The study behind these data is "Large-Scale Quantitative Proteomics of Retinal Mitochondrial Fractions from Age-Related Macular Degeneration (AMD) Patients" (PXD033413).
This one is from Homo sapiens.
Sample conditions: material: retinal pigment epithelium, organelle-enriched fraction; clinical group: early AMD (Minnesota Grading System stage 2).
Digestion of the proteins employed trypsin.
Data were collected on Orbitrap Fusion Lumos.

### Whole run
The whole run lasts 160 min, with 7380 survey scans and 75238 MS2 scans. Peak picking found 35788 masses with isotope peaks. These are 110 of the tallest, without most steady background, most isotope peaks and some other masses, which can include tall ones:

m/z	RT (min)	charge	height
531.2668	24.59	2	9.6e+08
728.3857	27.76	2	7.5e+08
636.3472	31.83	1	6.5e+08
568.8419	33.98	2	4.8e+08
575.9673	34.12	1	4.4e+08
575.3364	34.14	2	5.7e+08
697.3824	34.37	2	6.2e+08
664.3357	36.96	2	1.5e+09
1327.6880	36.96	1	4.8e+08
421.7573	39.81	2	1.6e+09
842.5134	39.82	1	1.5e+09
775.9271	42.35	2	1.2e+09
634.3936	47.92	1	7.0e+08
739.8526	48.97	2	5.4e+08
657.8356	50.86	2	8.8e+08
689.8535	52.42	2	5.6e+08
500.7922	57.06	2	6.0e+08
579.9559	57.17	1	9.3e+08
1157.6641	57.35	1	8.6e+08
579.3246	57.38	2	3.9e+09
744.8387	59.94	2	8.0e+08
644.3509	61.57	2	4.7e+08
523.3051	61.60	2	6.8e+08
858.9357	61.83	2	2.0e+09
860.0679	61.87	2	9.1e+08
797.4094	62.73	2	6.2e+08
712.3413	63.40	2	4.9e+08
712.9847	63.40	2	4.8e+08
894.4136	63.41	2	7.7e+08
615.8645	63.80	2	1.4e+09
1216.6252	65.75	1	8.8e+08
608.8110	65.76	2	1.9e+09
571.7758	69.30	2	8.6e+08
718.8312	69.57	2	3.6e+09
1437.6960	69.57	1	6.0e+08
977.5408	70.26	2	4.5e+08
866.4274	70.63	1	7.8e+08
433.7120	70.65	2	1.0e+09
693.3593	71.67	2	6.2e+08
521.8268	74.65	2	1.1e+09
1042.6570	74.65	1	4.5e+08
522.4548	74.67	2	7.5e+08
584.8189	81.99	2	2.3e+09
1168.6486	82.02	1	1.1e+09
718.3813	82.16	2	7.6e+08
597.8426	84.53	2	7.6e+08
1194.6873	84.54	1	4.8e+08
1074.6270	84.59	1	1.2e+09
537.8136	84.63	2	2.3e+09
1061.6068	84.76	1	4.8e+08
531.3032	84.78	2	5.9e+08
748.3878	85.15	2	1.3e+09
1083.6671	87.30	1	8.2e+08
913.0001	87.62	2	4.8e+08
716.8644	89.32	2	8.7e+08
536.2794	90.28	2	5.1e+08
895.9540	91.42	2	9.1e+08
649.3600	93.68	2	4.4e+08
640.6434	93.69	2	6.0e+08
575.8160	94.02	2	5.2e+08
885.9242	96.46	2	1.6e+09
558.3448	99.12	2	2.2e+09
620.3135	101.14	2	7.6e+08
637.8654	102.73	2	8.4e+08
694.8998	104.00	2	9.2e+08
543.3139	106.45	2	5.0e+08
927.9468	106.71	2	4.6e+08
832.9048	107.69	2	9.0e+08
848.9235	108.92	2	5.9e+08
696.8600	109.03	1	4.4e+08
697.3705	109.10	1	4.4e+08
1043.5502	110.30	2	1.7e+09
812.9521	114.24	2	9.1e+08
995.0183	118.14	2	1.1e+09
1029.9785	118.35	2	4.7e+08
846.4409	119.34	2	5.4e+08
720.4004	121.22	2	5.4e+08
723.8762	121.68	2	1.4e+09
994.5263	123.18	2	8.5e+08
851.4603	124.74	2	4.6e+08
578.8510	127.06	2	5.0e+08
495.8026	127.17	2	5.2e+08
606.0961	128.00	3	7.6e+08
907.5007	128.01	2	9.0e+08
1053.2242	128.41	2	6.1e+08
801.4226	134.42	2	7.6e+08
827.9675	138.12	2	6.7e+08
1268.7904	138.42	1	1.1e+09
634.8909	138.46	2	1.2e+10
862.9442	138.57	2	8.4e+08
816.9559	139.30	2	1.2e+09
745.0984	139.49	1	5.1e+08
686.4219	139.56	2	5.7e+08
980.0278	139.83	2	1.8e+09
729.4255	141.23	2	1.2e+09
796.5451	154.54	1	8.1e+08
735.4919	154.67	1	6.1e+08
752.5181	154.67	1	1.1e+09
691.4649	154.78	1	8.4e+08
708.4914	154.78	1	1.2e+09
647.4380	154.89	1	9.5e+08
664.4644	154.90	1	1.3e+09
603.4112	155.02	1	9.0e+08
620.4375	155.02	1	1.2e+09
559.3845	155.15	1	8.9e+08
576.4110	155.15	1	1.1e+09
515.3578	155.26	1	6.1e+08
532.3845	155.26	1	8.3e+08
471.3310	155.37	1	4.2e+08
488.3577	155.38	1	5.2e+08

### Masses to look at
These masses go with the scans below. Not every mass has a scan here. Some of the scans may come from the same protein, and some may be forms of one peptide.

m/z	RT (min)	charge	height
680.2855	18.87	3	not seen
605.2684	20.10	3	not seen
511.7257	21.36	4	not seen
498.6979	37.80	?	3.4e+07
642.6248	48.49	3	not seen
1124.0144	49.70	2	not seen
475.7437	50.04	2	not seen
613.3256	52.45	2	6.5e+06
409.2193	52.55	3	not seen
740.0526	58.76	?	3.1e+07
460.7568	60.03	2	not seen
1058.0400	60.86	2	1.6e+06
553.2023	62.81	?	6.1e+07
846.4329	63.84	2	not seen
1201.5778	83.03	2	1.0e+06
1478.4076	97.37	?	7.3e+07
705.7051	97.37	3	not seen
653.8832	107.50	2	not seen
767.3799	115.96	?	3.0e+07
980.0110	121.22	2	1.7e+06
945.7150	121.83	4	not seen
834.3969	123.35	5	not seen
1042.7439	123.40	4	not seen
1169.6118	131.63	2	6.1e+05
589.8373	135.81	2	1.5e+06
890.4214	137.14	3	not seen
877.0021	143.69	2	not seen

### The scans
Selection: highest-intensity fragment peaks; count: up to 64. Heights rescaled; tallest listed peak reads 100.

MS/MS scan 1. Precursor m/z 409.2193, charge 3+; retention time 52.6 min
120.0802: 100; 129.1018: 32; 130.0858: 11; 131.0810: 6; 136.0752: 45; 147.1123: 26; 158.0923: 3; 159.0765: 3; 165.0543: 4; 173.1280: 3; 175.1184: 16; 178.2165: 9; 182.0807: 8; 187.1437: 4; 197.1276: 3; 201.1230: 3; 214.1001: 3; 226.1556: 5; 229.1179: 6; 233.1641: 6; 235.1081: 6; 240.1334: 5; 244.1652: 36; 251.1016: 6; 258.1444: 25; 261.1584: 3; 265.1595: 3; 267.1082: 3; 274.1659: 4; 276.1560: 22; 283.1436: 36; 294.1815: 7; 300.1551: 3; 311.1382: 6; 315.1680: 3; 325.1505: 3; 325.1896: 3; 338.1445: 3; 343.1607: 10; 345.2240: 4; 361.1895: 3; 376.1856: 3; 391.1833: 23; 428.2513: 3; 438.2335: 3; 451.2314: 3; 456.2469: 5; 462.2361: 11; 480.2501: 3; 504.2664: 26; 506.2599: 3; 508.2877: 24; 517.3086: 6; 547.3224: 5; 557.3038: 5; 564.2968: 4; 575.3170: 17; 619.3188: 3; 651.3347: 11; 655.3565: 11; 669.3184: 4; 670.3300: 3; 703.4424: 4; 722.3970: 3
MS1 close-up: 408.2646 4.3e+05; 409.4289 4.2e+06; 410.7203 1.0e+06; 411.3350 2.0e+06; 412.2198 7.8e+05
Assigned peaks: y1 at 147.1123 | y2 at 276.1560 | y3 at 391.1833 | y4 at 504.2664 | y5 at 651.3347 | b4 at 462.2361 | b5 at 575.3170 | y1-H2O at 129.1018 | y1-NH3 at 130.0858 | y2-H2O at 258.1444 | y7-H2O^2 at 438.2335 | b3-H2O^2 at 158.0923 | b5-H2O at 557.3038 | a5 at 547.3224 | LD-CO internal at 201.1230 | LD internal at 229.1179 | IF-CO internal at 233.1641 | IF internal at 261.1584 | GEI internal at 300.1551 | KGE internal at 315.1680 | FLD internal at 376.1856 | KGEI internal at 428.2513 | F immonium at 120.0802
Candidate peptides:
  FKGEIFLDEK	99%

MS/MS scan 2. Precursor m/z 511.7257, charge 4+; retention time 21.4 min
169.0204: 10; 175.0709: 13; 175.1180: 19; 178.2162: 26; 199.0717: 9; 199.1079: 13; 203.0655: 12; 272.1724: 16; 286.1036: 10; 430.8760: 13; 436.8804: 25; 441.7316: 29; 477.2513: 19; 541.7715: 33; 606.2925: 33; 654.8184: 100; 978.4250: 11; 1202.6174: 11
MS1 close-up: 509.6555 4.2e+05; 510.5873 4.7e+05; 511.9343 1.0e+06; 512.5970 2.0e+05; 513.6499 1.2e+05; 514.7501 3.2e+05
Assigned peaks: y1 at 175.1180 | y7^2 at 441.7316 | y8^2 at 477.2513 | y9^2 at 541.7715 | y10^2 at 606.2925 | y11^2 at 654.8184 | y11^3 at 436.8804 | SS internal at 175.0709 | SD internal at 203.0655
Candidate peptides:
  ETSDSSEPEEAPHTTDRR	90%

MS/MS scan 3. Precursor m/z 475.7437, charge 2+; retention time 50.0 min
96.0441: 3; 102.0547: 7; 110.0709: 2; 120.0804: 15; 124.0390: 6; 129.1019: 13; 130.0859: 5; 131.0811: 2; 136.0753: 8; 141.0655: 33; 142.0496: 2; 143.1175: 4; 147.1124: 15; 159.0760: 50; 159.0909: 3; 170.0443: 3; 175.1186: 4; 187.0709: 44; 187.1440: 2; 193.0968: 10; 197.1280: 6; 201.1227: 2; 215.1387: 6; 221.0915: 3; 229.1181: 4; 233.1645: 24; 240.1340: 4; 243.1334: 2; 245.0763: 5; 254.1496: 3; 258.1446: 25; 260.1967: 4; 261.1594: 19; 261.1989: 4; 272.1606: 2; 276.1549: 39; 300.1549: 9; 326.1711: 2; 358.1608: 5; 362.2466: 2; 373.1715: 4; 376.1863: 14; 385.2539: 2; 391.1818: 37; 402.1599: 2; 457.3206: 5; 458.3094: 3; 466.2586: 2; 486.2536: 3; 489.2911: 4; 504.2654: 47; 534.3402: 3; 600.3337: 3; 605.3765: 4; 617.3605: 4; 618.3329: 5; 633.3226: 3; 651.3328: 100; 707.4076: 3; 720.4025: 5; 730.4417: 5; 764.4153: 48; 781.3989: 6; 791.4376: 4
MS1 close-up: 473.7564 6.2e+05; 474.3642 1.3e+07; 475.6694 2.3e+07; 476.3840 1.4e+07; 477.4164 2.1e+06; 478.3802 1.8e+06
Against scan 1, the neutral mass is about 275.16 Da lighter. Recurring here: scan 1's y1, y2, y3, y4 and y5. Shifted by that mass: that scan's b4 to 187.0709 (b2 here), b5 to 300.1549 (b3 here).
Assigned peaks: y1 at 147.1124 | y2 at 276.1549 | y3 at 391.1818 | y4 at 504.2654 | y5 at 651.3328 | y5^2 at 326.1711 | y6 at 764.4153 | b2 at 187.0709 | b3 at 300.1549 | y1-H2O at 129.1019 | y1-NH3 at 130.0859 | y2-H2O at 258.1446 | y3-H2O at 373.1715 | y4-H2O at 486.2536 | y5-H2O at 633.3226 | a2 at 159.0760 | a3 at 272.1606 | LD-CO internal at 201.1227 | EI-CO internal at 215.1387 | LD internal at 229.1181 | IF-CO internal at 233.1645 | EI internal at 243.1334 | DE internal at 245.0763 | IF internal at 261.1594 | LDE internal at 358.1608 | FLD internal at 376.1863 | E immonium at 102.0547 | F immonium at 120.0804
Candidate peptides:
  GEIFLDEK	99%

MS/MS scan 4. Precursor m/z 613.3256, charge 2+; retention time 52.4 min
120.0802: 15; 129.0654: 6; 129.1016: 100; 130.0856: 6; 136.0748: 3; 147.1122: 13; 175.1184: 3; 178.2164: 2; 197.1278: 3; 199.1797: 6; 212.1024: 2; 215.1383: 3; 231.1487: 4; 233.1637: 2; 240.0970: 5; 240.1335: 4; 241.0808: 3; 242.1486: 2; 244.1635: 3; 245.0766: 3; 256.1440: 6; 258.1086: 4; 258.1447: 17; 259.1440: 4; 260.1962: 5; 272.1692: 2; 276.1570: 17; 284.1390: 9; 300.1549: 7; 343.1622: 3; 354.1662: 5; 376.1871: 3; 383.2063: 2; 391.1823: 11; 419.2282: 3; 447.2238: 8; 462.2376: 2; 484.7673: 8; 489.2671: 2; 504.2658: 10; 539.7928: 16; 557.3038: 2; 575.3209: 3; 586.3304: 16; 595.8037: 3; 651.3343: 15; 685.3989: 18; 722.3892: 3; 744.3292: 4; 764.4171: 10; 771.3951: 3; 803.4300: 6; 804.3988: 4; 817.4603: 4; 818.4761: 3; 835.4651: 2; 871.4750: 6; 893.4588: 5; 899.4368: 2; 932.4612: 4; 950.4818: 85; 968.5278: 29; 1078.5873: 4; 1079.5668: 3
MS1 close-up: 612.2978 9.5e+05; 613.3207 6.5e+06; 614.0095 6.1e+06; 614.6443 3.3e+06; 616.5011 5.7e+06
Same neutral mass as scan 1, in a different charge state and at about the same time. The peaks in common include scan 1's b4, b5, y1, y2, y3, y4 and y5.
Assigned peaks: y1 at 147.1122 | y2 at 276.1570 | y3 at 391.1823 | y4 at 504.2658 | y5 at 651.3343 | y6 at 764.4171 | y7 at 893.4588 | y9 at 1078.5873 | y9^2 at 539.7928 | b4 at 462.2376 | b5 at 575.3209 | b6 at 722.3892 | b7 at 835.4651 | b8 at 950.4818 | y1-H2O at 129.1016 | y1-NH3 at 130.0856 | y2-H2O at 258.1447 | y8-H2O at 932.4612 | b2-NH3 at 259.1440 | b5-H2O at 557.3038 | b7-H2O at 817.4603 | DE internal at 245.0766 | GEI internal at 300.1549 | FLD internal at 376.1871 | GEIF internal at 447.2238 | IFLD internal at 489.2671 | F immonium at 120.0802
Candidate peptides:
  FKGEIFLDEK	99%

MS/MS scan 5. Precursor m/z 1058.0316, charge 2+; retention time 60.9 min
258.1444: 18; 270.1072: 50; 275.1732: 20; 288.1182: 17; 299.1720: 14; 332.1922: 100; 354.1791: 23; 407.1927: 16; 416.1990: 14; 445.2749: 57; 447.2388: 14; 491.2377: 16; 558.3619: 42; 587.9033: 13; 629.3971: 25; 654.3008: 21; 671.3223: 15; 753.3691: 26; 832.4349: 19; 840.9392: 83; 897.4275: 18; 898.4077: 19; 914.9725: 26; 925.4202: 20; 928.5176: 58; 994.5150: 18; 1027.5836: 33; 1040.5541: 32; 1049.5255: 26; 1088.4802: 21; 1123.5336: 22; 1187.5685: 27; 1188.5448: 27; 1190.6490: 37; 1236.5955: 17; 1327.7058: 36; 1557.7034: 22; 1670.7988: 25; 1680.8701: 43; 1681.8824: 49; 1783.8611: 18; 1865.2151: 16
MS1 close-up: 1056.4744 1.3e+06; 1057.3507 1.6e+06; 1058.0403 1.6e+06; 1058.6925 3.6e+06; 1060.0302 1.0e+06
Assigned peaks: y2 at 275.1732 | y3 at 332.1922 | y4 at 445.2749 | y5 at 558.3619 | y6 at 629.3971 | y10 at 928.5176 | y11 at 1027.5836 | y12 at 1190.6490 | y13 at 1327.7058 | y17 at 1680.8701 | y17^2 at 840.9392 | b3 at 288.1182 | b9 at 925.4202 | b10 at 1088.4802 | b16 at 1557.7034 | b17 at 1670.7988 | b18 at 1783.8611 | y2-NH3 at 258.1444 | y17-NH3^2 at 832.4349 | b3-H2O at 270.1072 | parent-NH3^2 at 1049.5255 | IGQ internal at 299.1720 | PGAQ internal at 354.1791 | PGAQH internal at 491.2377 | PGAQHY internal at 654.3008 | y17 iso1 at 1681.8824
Candidate peptides:
  ASEFPGAQHYVGGNAALIGQK	99%

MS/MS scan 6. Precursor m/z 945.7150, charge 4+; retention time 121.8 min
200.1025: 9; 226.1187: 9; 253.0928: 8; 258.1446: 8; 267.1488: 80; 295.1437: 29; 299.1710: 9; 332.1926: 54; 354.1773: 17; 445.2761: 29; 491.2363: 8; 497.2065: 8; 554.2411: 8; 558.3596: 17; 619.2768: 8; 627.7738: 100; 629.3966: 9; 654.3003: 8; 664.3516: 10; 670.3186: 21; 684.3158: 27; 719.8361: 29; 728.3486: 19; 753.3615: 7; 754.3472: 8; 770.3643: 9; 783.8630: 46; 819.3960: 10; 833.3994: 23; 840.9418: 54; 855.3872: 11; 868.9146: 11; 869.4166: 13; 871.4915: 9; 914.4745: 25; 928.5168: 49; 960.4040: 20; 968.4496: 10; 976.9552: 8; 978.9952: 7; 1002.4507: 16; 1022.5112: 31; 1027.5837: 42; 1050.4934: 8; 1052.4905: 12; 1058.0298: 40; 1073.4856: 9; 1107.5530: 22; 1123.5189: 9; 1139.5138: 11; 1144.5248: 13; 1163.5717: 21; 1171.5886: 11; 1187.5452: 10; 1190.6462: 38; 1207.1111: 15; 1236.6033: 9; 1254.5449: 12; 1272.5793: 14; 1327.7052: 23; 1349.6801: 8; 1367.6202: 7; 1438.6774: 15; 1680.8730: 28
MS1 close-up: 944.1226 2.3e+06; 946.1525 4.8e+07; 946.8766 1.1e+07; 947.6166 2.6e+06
Compared with scan 5, this peptide measures about 1664.78 Da heavier. Recurring here: that scan's y5, y6, y10, y11, y12, y13, y17 and y17^2.
Assigned peaks: y3 at 332.1926 | y4 at 445.2761 | y5 at 558.3596 | y6 at 629.3966 | y9 at 871.4915 | y10 at 928.5168 | y11 at 1027.5837 | y12 at 1190.6462 | y13 at 1327.7052 | y13^2 at 664.3516 | y17 at 1680.8730 | y17^2 at 840.9418 | y18^2 at 914.4745 | y19^2 at 978.9952 | y20^2 at 1022.5112 | y21^2 at 1058.0298 | y22^2 at 1107.5530 | y23^2 at 1171.5886 | y24^2 at 1207.1111 | b2 at 295.1437 | b4 at 497.2065 | b6 at 754.3472 | b7 at 855.3872 | b8 at 1002.4507 | b9 at 1139.5138 | b10 at 1254.5449 | b10^2 at 627.7738 | b11 at 1367.6202 | b11^2 at 684.3158 | b12 at 1438.6774 | b12^2 at 719.8361 | b13^2 at 783.8630 | b14^2 at 833.3994 | b15^2 at 868.9146 | b17^2 at 976.9552 | b18^2 at 1050.4934 | y2-NH3 at 258.1446 | b17-NH3^2 at 968.4496 | a2 at 267.1488 | a3 at 354.1773 | AQ internal at 200.1025 | PGA internal at 226.1187 | HD internal at 253.0928 | AQV internal at 299.1710 | PGAQH internal at 491.2363 | PGAQHY internal at 654.3003 | b15^2 iso1 at 869.4166
Candidate peptides:
  FFSDKETFHDIAQVASEFPGAQHYVGGNAALIGQK	99%

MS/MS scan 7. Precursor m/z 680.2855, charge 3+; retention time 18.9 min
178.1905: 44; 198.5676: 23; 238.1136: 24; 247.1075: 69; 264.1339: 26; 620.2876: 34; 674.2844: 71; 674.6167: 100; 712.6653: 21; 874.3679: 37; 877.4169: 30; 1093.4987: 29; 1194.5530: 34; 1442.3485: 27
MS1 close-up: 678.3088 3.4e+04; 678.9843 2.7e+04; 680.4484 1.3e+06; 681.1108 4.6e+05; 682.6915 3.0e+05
Assigned peaks: y6 at 620.2876 | y8 at 877.4169 | y10 at 1093.4987 | y11 at 1194.5530 | y16^2 at 874.3679 | a2 at 264.1339 | parent-H2O^3 at 674.2844 | parent-NH3^3 at 674.6167
Candidate peptides:
  QYDEDGHTSEEKEGDATK	90%

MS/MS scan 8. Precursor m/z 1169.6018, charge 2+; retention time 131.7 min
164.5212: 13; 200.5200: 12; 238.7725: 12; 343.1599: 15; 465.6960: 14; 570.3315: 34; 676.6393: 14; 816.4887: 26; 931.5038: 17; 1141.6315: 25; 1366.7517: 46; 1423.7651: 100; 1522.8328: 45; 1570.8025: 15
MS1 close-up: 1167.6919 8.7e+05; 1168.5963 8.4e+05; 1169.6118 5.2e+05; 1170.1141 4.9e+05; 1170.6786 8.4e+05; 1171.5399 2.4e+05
Assigned peaks: y5 at 570.3315 | y8 at 931.5038 | y10 at 1141.6315 | y12 at 1366.7517 | y13 at 1423.7651 | y14 at 1522.8328 | b3 at 343.1599
Candidate peptides:
  NEVTDSGIVGPQPIDFVPNALR	90%

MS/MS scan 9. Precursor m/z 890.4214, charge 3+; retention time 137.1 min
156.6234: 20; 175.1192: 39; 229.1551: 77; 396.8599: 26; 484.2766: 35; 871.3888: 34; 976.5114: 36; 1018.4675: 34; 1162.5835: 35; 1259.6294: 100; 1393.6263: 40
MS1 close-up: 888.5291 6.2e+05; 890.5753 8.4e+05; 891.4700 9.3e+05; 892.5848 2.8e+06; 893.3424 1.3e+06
Assigned peaks: y1 at 175.1192 | y8 at 976.5114 | y10 at 1162.5835 | y11 at 1259.6294 | b7 at 871.3888 | b8 at 1018.4675 | b12-NH3 at 1393.6263
Candidate peptides:
  AYHLQEEFGSTFPADSMLLDLER	90%

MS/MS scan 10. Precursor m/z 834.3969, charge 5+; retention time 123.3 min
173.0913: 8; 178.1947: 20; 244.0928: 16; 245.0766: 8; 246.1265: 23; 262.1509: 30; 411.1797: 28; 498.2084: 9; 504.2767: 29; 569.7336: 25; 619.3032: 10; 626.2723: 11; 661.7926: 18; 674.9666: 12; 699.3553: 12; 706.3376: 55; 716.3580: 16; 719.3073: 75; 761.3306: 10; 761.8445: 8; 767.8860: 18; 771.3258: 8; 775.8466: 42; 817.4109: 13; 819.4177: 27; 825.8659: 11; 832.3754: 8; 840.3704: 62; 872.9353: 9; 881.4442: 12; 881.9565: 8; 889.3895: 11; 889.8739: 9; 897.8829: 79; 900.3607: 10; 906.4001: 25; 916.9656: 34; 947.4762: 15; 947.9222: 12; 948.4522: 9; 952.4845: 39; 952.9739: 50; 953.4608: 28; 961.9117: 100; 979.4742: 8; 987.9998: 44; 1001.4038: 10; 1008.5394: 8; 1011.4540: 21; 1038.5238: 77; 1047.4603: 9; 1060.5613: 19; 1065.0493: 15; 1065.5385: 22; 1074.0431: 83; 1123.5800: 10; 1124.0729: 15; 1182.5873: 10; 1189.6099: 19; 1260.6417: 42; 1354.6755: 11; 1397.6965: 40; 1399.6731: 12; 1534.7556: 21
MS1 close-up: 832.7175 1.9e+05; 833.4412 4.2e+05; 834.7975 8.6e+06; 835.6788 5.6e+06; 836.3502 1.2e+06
Assigned peaks: y2 at 262.1509 | y4 at 504.2767 | y5 at 619.3032 | y6 at 706.3376 | y7 at 819.4177 | y8 at 947.4762 | y9 at 1060.5613 | y10 at 1189.6099 | y11 at 1260.6417 | y12 at 1397.6965 | y12^2 at 699.3553 | y13 at 1534.7556 | y13^2 at 767.8860 | y14^2 at 817.4109 | y15^2 at 881.4442 | y16^2 at 916.9656 | y17^2 at 952.4845 | y18^2 at 987.9998 | y19^2 at 1038.5238 | y20^2 at 1074.0431 | y20^3 at 716.3580 | y21^2 at 1123.5800 | b3 at 411.1797 | b4 at 498.2084 | b8 at 900.3607 | b9 at 1001.4038 | b10^2 at 569.7336 | b11^2 at 626.2723 | b12^2 at 661.7926 | b13^2 at 719.3073 | b14^2 at 775.8466 | b15^2 at 840.3704 | b16^2 at 897.8829 | b17^2 at 961.9117 | b18^2 at 1011.4540 | y15-NH3^2 at 872.9353 | y20-H2O^2 at 1065.0493 | y20-NH3^2 at 1065.5385 | a2 at 246.1265 | AT internal at 173.0913 | DQ internal at 244.0928 | DE internal at 245.0766 | y21^2 iso1 at 1124.0729
Candidate peptides:
  C[+57.0215]IHSGTDETHLADLEDQVATAAAQVHHAELQISDIESR	99%

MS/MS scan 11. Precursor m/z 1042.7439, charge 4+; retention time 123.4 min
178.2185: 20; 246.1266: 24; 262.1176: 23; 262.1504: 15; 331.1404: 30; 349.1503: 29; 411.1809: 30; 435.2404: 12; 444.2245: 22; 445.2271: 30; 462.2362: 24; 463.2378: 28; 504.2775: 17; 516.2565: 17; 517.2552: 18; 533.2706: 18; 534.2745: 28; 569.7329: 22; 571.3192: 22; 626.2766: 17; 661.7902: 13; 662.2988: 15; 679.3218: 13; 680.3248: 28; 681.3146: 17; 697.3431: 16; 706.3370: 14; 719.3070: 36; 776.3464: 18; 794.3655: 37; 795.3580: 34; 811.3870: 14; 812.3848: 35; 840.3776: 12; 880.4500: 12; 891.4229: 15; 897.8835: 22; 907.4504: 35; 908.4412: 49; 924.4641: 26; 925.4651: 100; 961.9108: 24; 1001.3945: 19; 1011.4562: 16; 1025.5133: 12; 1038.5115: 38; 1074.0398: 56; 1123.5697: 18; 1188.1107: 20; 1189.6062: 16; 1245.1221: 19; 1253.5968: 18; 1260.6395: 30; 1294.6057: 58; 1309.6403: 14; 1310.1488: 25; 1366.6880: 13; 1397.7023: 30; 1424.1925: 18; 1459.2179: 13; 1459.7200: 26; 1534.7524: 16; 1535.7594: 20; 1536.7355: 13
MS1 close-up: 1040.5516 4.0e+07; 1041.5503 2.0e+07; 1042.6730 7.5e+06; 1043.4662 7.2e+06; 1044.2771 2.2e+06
The same neutral mass as scan 10, in a different charge state and at about the same time. The peaks in common include scan 10's y4, y6, y10, y11, y12, y13, y20^2 and y21^2.
Assigned peaks: y2 at 262.1504 | y4 at 504.2775 | y6 at 706.3370 | y10 at 1189.6062 | y11 at 1260.6395 | y12 at 1397.7023 | y13 at 1534.7524 | y20^2 at 1074.0398 | y21^2 at 1123.5697 | y23^2 at 1245.1221 | y24^2 at 1309.6403 | y27^2 at 1459.2179 | b3 at 411.1809 | b9 at 1001.3945 | b10^2 at 569.7329 | b11^2 at 626.2766 | b12^2 at 661.7902 | b13^2 at 719.3070 | b15^2 at 840.3776 | b16^2 at 897.8835 | b17^2 at 961.9108 | b18^2 at 1011.4562 | y16-NH3^2 at 908.4412 | a2 at 246.1266 | VHHA internal at 445.2271 | y24^2 iso1 at 1310.1488 | y27^2 iso1 at 1459.7200 | y13 iso1 at 1535.7594
Candidate peptides:
  C[+57.0215]IHSGTDETHLADLEDQVATAAAQVHHAELQISDIESR	99%

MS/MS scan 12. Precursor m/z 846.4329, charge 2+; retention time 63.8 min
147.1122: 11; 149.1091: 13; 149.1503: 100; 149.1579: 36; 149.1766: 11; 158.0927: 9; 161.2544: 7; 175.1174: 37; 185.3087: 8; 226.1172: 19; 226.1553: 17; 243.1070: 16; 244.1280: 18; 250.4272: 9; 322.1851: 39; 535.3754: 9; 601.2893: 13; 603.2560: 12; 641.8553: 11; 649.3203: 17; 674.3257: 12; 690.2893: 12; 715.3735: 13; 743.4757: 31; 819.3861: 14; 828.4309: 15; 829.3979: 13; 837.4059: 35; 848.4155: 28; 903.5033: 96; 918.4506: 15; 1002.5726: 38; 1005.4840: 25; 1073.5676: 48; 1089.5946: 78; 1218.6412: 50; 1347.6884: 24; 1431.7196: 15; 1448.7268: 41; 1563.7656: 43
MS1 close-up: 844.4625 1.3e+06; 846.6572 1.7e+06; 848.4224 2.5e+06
Assigned peaks: y1 at 175.1174 | y7 at 743.4757 | y8 at 903.5033 | y9 at 1002.5726 | y10 at 1089.5946 | y11 at 1218.6412 | y12 at 1347.6884 | y13 at 1448.7268 | y14 at 1563.7656 | b2 at 244.1280 | b5 at 603.2560 | b6 at 690.2893 | y1-NH3 at 158.0927 | y13-NH3 at 1431.7196 | b2-H2O at 226.1172
Candidate peptides:
  KDTEESVC[+57.0215]GATLLLR	99%

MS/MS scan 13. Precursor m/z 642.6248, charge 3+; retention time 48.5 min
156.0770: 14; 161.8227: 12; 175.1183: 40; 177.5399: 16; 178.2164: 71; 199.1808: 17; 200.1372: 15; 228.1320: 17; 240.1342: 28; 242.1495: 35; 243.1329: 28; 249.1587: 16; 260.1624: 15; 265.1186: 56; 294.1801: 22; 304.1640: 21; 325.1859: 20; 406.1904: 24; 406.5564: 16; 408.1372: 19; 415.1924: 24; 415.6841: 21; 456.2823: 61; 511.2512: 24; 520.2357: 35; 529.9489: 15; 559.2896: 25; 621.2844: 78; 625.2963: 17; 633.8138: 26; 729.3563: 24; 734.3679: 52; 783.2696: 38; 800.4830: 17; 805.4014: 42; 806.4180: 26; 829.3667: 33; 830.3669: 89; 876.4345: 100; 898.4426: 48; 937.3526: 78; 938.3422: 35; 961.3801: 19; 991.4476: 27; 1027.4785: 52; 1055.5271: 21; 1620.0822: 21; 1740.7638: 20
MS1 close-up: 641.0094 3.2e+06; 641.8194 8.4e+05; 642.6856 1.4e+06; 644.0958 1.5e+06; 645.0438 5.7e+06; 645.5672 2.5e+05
Assigned peaks: y1 at 175.1183 | y2 at 304.1640 | y4 at 520.2357 | y5 at 621.2844 | y6 at 734.3679 | y7 at 805.4014 | y8 at 876.4345 | b7 at 783.2696 | b9 at 937.3526 | y3-H2O at 415.1924 | GIA internal at 242.1495 | GPGI internal at 325.1859
Candidate peptides:
  C[+57.0215]HSEPDGPGIAALTSEER	99%

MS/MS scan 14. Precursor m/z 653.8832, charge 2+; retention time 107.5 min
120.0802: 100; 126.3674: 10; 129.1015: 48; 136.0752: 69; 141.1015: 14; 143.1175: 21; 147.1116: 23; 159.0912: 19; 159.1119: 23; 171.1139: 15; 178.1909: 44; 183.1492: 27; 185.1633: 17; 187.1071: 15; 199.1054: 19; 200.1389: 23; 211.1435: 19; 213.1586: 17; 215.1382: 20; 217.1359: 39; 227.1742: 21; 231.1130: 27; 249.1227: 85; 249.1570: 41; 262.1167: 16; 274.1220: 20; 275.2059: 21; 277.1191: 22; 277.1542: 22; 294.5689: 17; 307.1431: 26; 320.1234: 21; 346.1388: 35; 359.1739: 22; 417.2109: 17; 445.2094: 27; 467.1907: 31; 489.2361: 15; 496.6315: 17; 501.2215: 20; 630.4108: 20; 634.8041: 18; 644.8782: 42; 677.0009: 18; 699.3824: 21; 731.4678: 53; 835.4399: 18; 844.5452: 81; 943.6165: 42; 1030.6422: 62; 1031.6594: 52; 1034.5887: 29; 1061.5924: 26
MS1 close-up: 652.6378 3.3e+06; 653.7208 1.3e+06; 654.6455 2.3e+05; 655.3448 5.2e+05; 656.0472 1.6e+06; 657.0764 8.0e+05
Assigned peaks: y1 at 147.1116 | y2 at 275.2059 | y5 at 630.4108 | y6 at 731.4678 | y7 at 844.5452 | y8 at 943.6165 | y9 at 1030.6422 | b2 at 277.1191 | y1-H2O at 129.1015 | b3-H2O at 346.1388 | b4-H2O at 445.2094 | a2 at 249.1227 | parent-H2O^2 at 644.8782 | F immonium at 120.0802
Candidate peptides:
  EFSVLTELLKK	99%

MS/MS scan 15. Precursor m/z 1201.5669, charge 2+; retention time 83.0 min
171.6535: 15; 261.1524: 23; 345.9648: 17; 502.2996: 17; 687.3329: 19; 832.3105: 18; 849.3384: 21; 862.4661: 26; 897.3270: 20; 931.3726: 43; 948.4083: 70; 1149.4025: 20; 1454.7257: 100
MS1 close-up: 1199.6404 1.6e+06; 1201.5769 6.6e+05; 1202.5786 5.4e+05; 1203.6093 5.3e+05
Assigned peaks: y2 at 261.1524 | y7 at 862.4661 | y12 at 1454.7257 | b7 at 849.3384 | b8 at 948.4083 | b7-NH3 at 832.3105 | b8-NH3 at 931.3726
Candidate peptides:
  C[+57.0215]TTDENKVPYFNAPVYLENK	60%

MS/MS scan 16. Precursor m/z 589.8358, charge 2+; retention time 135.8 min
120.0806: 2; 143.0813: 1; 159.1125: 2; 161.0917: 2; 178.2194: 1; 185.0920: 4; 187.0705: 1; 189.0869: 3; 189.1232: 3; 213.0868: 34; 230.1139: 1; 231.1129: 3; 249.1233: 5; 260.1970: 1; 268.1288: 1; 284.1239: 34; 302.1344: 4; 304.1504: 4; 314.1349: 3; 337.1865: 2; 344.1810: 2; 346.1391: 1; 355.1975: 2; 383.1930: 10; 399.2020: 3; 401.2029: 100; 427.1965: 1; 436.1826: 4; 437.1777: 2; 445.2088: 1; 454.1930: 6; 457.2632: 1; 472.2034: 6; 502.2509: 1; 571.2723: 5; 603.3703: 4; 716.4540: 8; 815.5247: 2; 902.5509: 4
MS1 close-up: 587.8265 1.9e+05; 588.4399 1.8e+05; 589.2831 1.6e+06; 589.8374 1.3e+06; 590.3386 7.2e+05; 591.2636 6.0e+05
Against scan 14, this peptide measures about 128.09 Da lighter. Shifted by that mass: scan 14's y6 to 603.3703 (y5 here), y7 to 716.4540 (y6 here), y8 to 815.5247 (y7 here), y9 to 902.5509 (y8 here).
Assigned peaks: y2 at 260.1970 | y5 at 603.3703 | y6 at 716.4540 | y7 at 815.5247 | y8 at 902.5509 | b3-H2O at 346.1391 | b4-H2O at 445.2088 | a2 at 249.1233 | F immonium at 120.0806
Candidate peptides:
  EFSVLTELLK	90%

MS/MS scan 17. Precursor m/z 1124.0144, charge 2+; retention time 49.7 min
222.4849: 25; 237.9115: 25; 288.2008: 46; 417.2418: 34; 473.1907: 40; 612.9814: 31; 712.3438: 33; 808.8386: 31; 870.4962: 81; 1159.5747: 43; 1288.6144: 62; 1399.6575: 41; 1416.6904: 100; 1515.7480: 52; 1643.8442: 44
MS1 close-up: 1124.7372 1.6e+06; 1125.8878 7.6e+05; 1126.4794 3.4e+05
Assigned peaks: y2 at 288.2008 | y3 at 417.2418 | y7 at 870.4962 | y9 at 1159.5747 | y10 at 1288.6144 | y11 at 1416.6904 | y12 at 1515.7480 | b4 at 473.1907 | y11-NH3 at 1399.6575
Candidate peptides:
  VEDEMQVQEC[+57.0215]EPEKVEIR	90%

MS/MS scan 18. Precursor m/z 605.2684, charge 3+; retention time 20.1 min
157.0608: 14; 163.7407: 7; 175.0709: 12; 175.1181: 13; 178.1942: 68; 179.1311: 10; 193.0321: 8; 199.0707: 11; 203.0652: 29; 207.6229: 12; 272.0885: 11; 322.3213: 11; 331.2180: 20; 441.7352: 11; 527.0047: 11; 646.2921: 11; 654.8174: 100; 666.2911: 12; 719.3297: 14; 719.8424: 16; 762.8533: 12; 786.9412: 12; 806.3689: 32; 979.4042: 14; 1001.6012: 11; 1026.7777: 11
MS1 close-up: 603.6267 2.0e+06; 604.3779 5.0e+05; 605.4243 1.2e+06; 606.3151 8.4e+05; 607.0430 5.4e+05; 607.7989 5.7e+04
Assigned peaks: y1 at 175.1181 | y2 at 331.2180 | y11^2 at 654.8174 | y12^2 at 719.3297 | y13^2 at 762.8533 | y14^2 at 806.3689 | b2 at 203.0652 | b3-H2O at 272.0885 | a2 at 175.0709
Candidate peptides:
  SDSSEPEEAPHTTDRR	90%

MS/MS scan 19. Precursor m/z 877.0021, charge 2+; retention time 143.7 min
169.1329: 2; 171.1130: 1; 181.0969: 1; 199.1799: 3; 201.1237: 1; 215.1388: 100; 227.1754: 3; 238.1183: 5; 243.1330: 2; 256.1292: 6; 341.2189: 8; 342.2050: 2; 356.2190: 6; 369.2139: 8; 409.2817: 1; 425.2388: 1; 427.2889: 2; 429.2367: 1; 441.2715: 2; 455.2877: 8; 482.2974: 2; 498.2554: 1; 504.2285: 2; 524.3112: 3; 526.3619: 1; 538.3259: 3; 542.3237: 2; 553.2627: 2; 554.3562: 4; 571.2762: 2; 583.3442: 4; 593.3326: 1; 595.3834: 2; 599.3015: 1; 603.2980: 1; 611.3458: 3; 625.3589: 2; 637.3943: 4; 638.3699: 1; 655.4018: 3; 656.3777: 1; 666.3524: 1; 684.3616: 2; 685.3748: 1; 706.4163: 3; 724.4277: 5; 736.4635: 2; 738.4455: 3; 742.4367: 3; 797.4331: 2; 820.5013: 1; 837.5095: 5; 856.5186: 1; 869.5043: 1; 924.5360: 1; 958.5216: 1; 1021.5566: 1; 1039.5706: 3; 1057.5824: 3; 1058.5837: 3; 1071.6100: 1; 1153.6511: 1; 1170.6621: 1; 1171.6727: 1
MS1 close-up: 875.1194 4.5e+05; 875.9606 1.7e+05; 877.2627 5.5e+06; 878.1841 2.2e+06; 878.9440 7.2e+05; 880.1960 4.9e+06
Assigned peaks: y2 at 215.1388 | y6 at 583.3442 | b2 at 227.1754 | b3 at 356.2190 | b4 at 455.2877 | b5 at 554.3562 | b6 at 655.4018 | b7 at 742.4367 | b10 at 1057.5824 | b11 at 1170.6621 | b6-H2O at 637.3943 | b7-H2O at 724.4277 | b8-H2O at 837.5095 | b9-H2O at 924.5360 | b10-H2O at 1039.5706 | a2 at 199.1799 | a4 at 427.2889 | a5 at 526.3619 | GI internal at 171.1130 | VT internal at 201.1237 | PTG-H2O internal at 238.1183 | LE internal at 243.1330 | PTG internal at 256.1292 | LEV internal at 342.2050 | IPTG internal at 369.2139 | EVVT internal at 429.2367 | LEVV internal at 441.2715 | b10 iso1 at 1058.5837 | b11 iso1 at 1171.6727
Candidate peptides:
  LLEVVTSISDIPTGIPV	99%

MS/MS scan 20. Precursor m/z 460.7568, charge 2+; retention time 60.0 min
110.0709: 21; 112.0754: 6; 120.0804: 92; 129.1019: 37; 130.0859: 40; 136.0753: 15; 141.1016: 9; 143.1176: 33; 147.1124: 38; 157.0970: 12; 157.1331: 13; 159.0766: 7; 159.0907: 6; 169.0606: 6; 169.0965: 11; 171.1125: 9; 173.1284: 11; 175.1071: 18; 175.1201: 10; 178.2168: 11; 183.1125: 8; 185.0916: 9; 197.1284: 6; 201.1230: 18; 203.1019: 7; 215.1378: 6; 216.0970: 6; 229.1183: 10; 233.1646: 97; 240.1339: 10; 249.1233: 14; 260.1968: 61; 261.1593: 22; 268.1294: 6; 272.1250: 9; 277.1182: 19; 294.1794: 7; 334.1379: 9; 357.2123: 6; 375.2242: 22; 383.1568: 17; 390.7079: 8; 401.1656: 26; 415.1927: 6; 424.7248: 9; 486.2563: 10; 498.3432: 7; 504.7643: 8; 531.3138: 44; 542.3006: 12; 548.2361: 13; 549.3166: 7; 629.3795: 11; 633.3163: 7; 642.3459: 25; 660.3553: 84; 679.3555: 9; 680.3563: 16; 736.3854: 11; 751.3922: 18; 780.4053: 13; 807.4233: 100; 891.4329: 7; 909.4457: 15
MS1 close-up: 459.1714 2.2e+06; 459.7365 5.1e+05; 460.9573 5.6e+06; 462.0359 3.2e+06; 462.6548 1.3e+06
Assigned peaks: y1 at 147.1124 | y2 at 260.1968 | y3 at 375.2242 | y5 at 531.3138 | y6 at 660.3553 | y7 at 807.4233 | b2 at 261.1593 | y1-H2O at 129.1019 | y1-NH3 at 130.0859 | y3-H2O at 357.2123 | y6-H2O at 642.3459 | a2 at 233.1646 | GV internal at 157.0970 | DI-CO internal at 201.1230 | DI internal at 229.1183 | FE-CO internal at 249.1233 | GVD internal at 272.1250 | FE internal at 277.1182 | FEG internal at 334.1379 | EGVD internal at 401.1656 | F immonium at 120.0804
Candidate peptides:
  IFEGVDIK	99%

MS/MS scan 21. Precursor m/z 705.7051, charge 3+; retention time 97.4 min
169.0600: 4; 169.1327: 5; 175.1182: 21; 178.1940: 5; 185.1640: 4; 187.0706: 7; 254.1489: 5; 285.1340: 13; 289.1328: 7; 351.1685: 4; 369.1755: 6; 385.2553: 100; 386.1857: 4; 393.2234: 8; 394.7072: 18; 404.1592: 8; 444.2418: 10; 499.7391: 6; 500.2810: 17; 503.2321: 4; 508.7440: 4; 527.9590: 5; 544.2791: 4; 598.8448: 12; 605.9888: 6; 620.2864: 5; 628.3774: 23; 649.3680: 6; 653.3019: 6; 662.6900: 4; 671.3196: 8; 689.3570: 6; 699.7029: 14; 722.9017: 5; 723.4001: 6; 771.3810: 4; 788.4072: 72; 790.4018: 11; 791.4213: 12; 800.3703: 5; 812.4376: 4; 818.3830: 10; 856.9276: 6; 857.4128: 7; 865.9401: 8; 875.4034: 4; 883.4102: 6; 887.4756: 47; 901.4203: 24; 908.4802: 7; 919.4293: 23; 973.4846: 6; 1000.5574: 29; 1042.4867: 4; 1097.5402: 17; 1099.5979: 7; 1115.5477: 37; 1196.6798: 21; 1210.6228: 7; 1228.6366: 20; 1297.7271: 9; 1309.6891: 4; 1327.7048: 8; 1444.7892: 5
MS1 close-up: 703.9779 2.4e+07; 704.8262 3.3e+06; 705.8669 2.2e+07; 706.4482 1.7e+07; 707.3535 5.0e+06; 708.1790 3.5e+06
Assigned peaks: y1 at 175.1182 | y3 at 385.2553 | y4 at 500.2810 | y5 at 628.3774 | y6 at 788.4072 | y6^2 at 394.7072 | y7 at 887.4756 | y7^2 at 444.2418 | y8 at 1000.5574 | y10 at 1196.6798 | y10^2 at 598.8448 | y11 at 1297.7271 | y11^2 at 649.3680 | y12 at 1444.7892 | y12^2 at 722.9017 | y15^2 at 908.4802 | y15^3 at 605.9888 | y17^3 at 662.6900 | b2 at 187.0706 | b6 at 671.3196 | b7 at 818.3830 | b8 at 919.4293 | b9^2 at 508.7440 | b10 at 1115.5477 | b11 at 1228.6366 | b12 at 1327.7048 | y6-NH3 at 771.3810 | b2-H2O at 169.0600 | b4-H2O at 369.1755 | b6-H2O at 653.3019 | b7-H2O at 800.3703 | b8-H2O at 901.4203 | b9-H2O^2 at 499.7391 | b10-H2O at 1097.5402 | b11-H2O at 1210.6228 | b12-H2O at 1309.6891 | b15-H2O^2 at 856.9276 | b15-NH3^2 at 857.4128 | parent-H2O^3 at 699.7029 | FH internal at 285.1340 | C[+57.0215]K internal at 289.1328 | C[+57.0215]KD internal at 404.1592 | y12^2 iso1 at 723.4001
Candidate peptides:
  EGISFHFTPVLVC[+57.0215]KDPIR	99%

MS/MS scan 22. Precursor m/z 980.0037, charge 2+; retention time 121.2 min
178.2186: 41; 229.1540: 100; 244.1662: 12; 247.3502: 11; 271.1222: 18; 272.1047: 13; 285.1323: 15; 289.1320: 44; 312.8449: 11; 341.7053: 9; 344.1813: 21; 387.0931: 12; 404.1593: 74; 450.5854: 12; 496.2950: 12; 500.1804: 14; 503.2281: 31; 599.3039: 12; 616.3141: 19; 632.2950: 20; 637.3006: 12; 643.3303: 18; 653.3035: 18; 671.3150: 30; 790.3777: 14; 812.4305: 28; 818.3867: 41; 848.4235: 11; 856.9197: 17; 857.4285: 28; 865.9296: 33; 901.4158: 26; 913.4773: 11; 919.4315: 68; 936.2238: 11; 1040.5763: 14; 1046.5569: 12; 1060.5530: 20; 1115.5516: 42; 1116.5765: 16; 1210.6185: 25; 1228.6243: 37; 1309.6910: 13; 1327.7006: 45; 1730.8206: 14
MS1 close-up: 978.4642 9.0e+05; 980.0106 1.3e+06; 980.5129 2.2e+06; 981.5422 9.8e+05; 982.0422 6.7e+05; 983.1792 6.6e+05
Relative to scan 21, the neutral mass is about 156.10 Da lighter. The peaks in common include scan 21's b6, b7, b8, b10, b11 and b12. Shifted by that mass: scan 21's y3 to 229.1540 (y2 here), y4 to 344.1813 (y3 here), y6 to 632.2950 (y5 here), y10 to 1040.5763 (y9 here).
Assigned peaks: y2 at 229.1540 | y3 at 344.1813 | y5 at 632.2950 | y9 at 1040.5763 | b6 at 671.3150 | b7 at 818.3867 | b8 at 919.4315 | b10 at 1115.5516 | b11 at 1228.6243 | b12 at 1327.7006 | b15^2 at 865.9296 | b6-H2O at 653.3035 | b8-H2O at 901.4158 | b11-H2O at 1210.6185 | b12-H2O at 1309.6910 | b15-H2O^2 at 856.9197 | b15-NH3^2 at 857.4285 | FH internal at 285.1323 | C[+57.0215]K internal at 289.1320 | C[+57.0215]KD internal at 404.1593 | VC[+57.0215]KD internal at 503.2281
Candidate peptides:
  EGISFHFTPVLVC[+57.0215]KDPI	99%

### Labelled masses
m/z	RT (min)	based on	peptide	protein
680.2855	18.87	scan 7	QYDEDGHTSEEKEGDATK	KLC4
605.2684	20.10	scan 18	SDSSEPEEAPHTTDRR	MYRIP
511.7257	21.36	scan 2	ETSDSSEPEEAPHTTDRR	MYRIP
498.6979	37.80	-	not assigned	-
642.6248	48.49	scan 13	C[+57.0215]HSEPDGPGIAALTSEER	CROT
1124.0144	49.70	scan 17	VEDEMQVQEC[+57.0215]EPEKVEIR	KANK1
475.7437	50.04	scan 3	GEIFLDEK	PRXL2A
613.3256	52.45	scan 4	FKGEIFLDEK	PRXL2A
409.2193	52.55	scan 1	FKGEIFLDEK	PRXL2A
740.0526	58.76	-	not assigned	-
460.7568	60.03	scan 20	IFEGVDIK	NSDHL
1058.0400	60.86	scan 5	ASEFPGAQHYVGGNAALIGQK	ADPGK
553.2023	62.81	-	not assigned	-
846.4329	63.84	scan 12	KDTEESVC[+57.0215]GATLLLR	ZZEF1
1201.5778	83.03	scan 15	C[+57.0215]TTDENKVPYFNAPVYLENK (uncertain)	GAR1, if the peptide is right
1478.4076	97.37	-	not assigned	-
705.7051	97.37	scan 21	EGISFHFTPVLVC[+57.0215]KDPIR	ADPGK
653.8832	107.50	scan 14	EFSVLTELLKK	ZZEF1
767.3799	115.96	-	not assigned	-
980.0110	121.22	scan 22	EGISFHFTPVLVC[+57.0215]KDPI	ADPGK
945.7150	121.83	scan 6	FFSDKETFHDIAQVASEFPGAQHYVGGNAALIGQK	ADPGK
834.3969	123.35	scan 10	C[+57.0215]IHSGTDETHLADLEDQVATAAAQVHHAELQISDIESR	MYRIP
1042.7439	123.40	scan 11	C[+57.0215]IHSGTDETHLADLEDQVATAAAQVHHAELQISDIESR	MYRIP
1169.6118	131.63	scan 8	NEVTDSGIVGPQPIDFVPNALR	GLT8D1
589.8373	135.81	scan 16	EFSVLTELLK	ZZEF1
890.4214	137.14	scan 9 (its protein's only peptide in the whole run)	AYHLQEEFGSTFPADSMLLDLER	MIGA2 (rests on one peptide)
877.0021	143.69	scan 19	LLEVVTSISDIPTGIPV	ADPGK

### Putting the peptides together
- Scans 1, 3 and 4: 2 peptides of Peroxiredoxin-like 2A (PRXL2A, Q9BRX8). These scans cover residues 128-137 of its 229 residues.
- Scans 2, 10, 11 and 18: 3 peptides of Rab effector MyRIP (MYRIP, Q8NFW9). These scans cover residues 506-523 and 724-761 of its 859 residues.
- Scans 5, 6, 19, 21 and 22: 5 peptides of ADP-dependent glucokinase (ADPGK, Q9BRR6). These scans cover residues 132-166, 278-294 and 458-475 of its 497 residues.
- Scans 12, 14 and 16: 3 peptides of Zinc finger ZZ-type and EF-hand domain-containing protein 1 (ZZEF1, O43149). These scans cover residues 721-735 and 1057-1067 of its 2961 residues.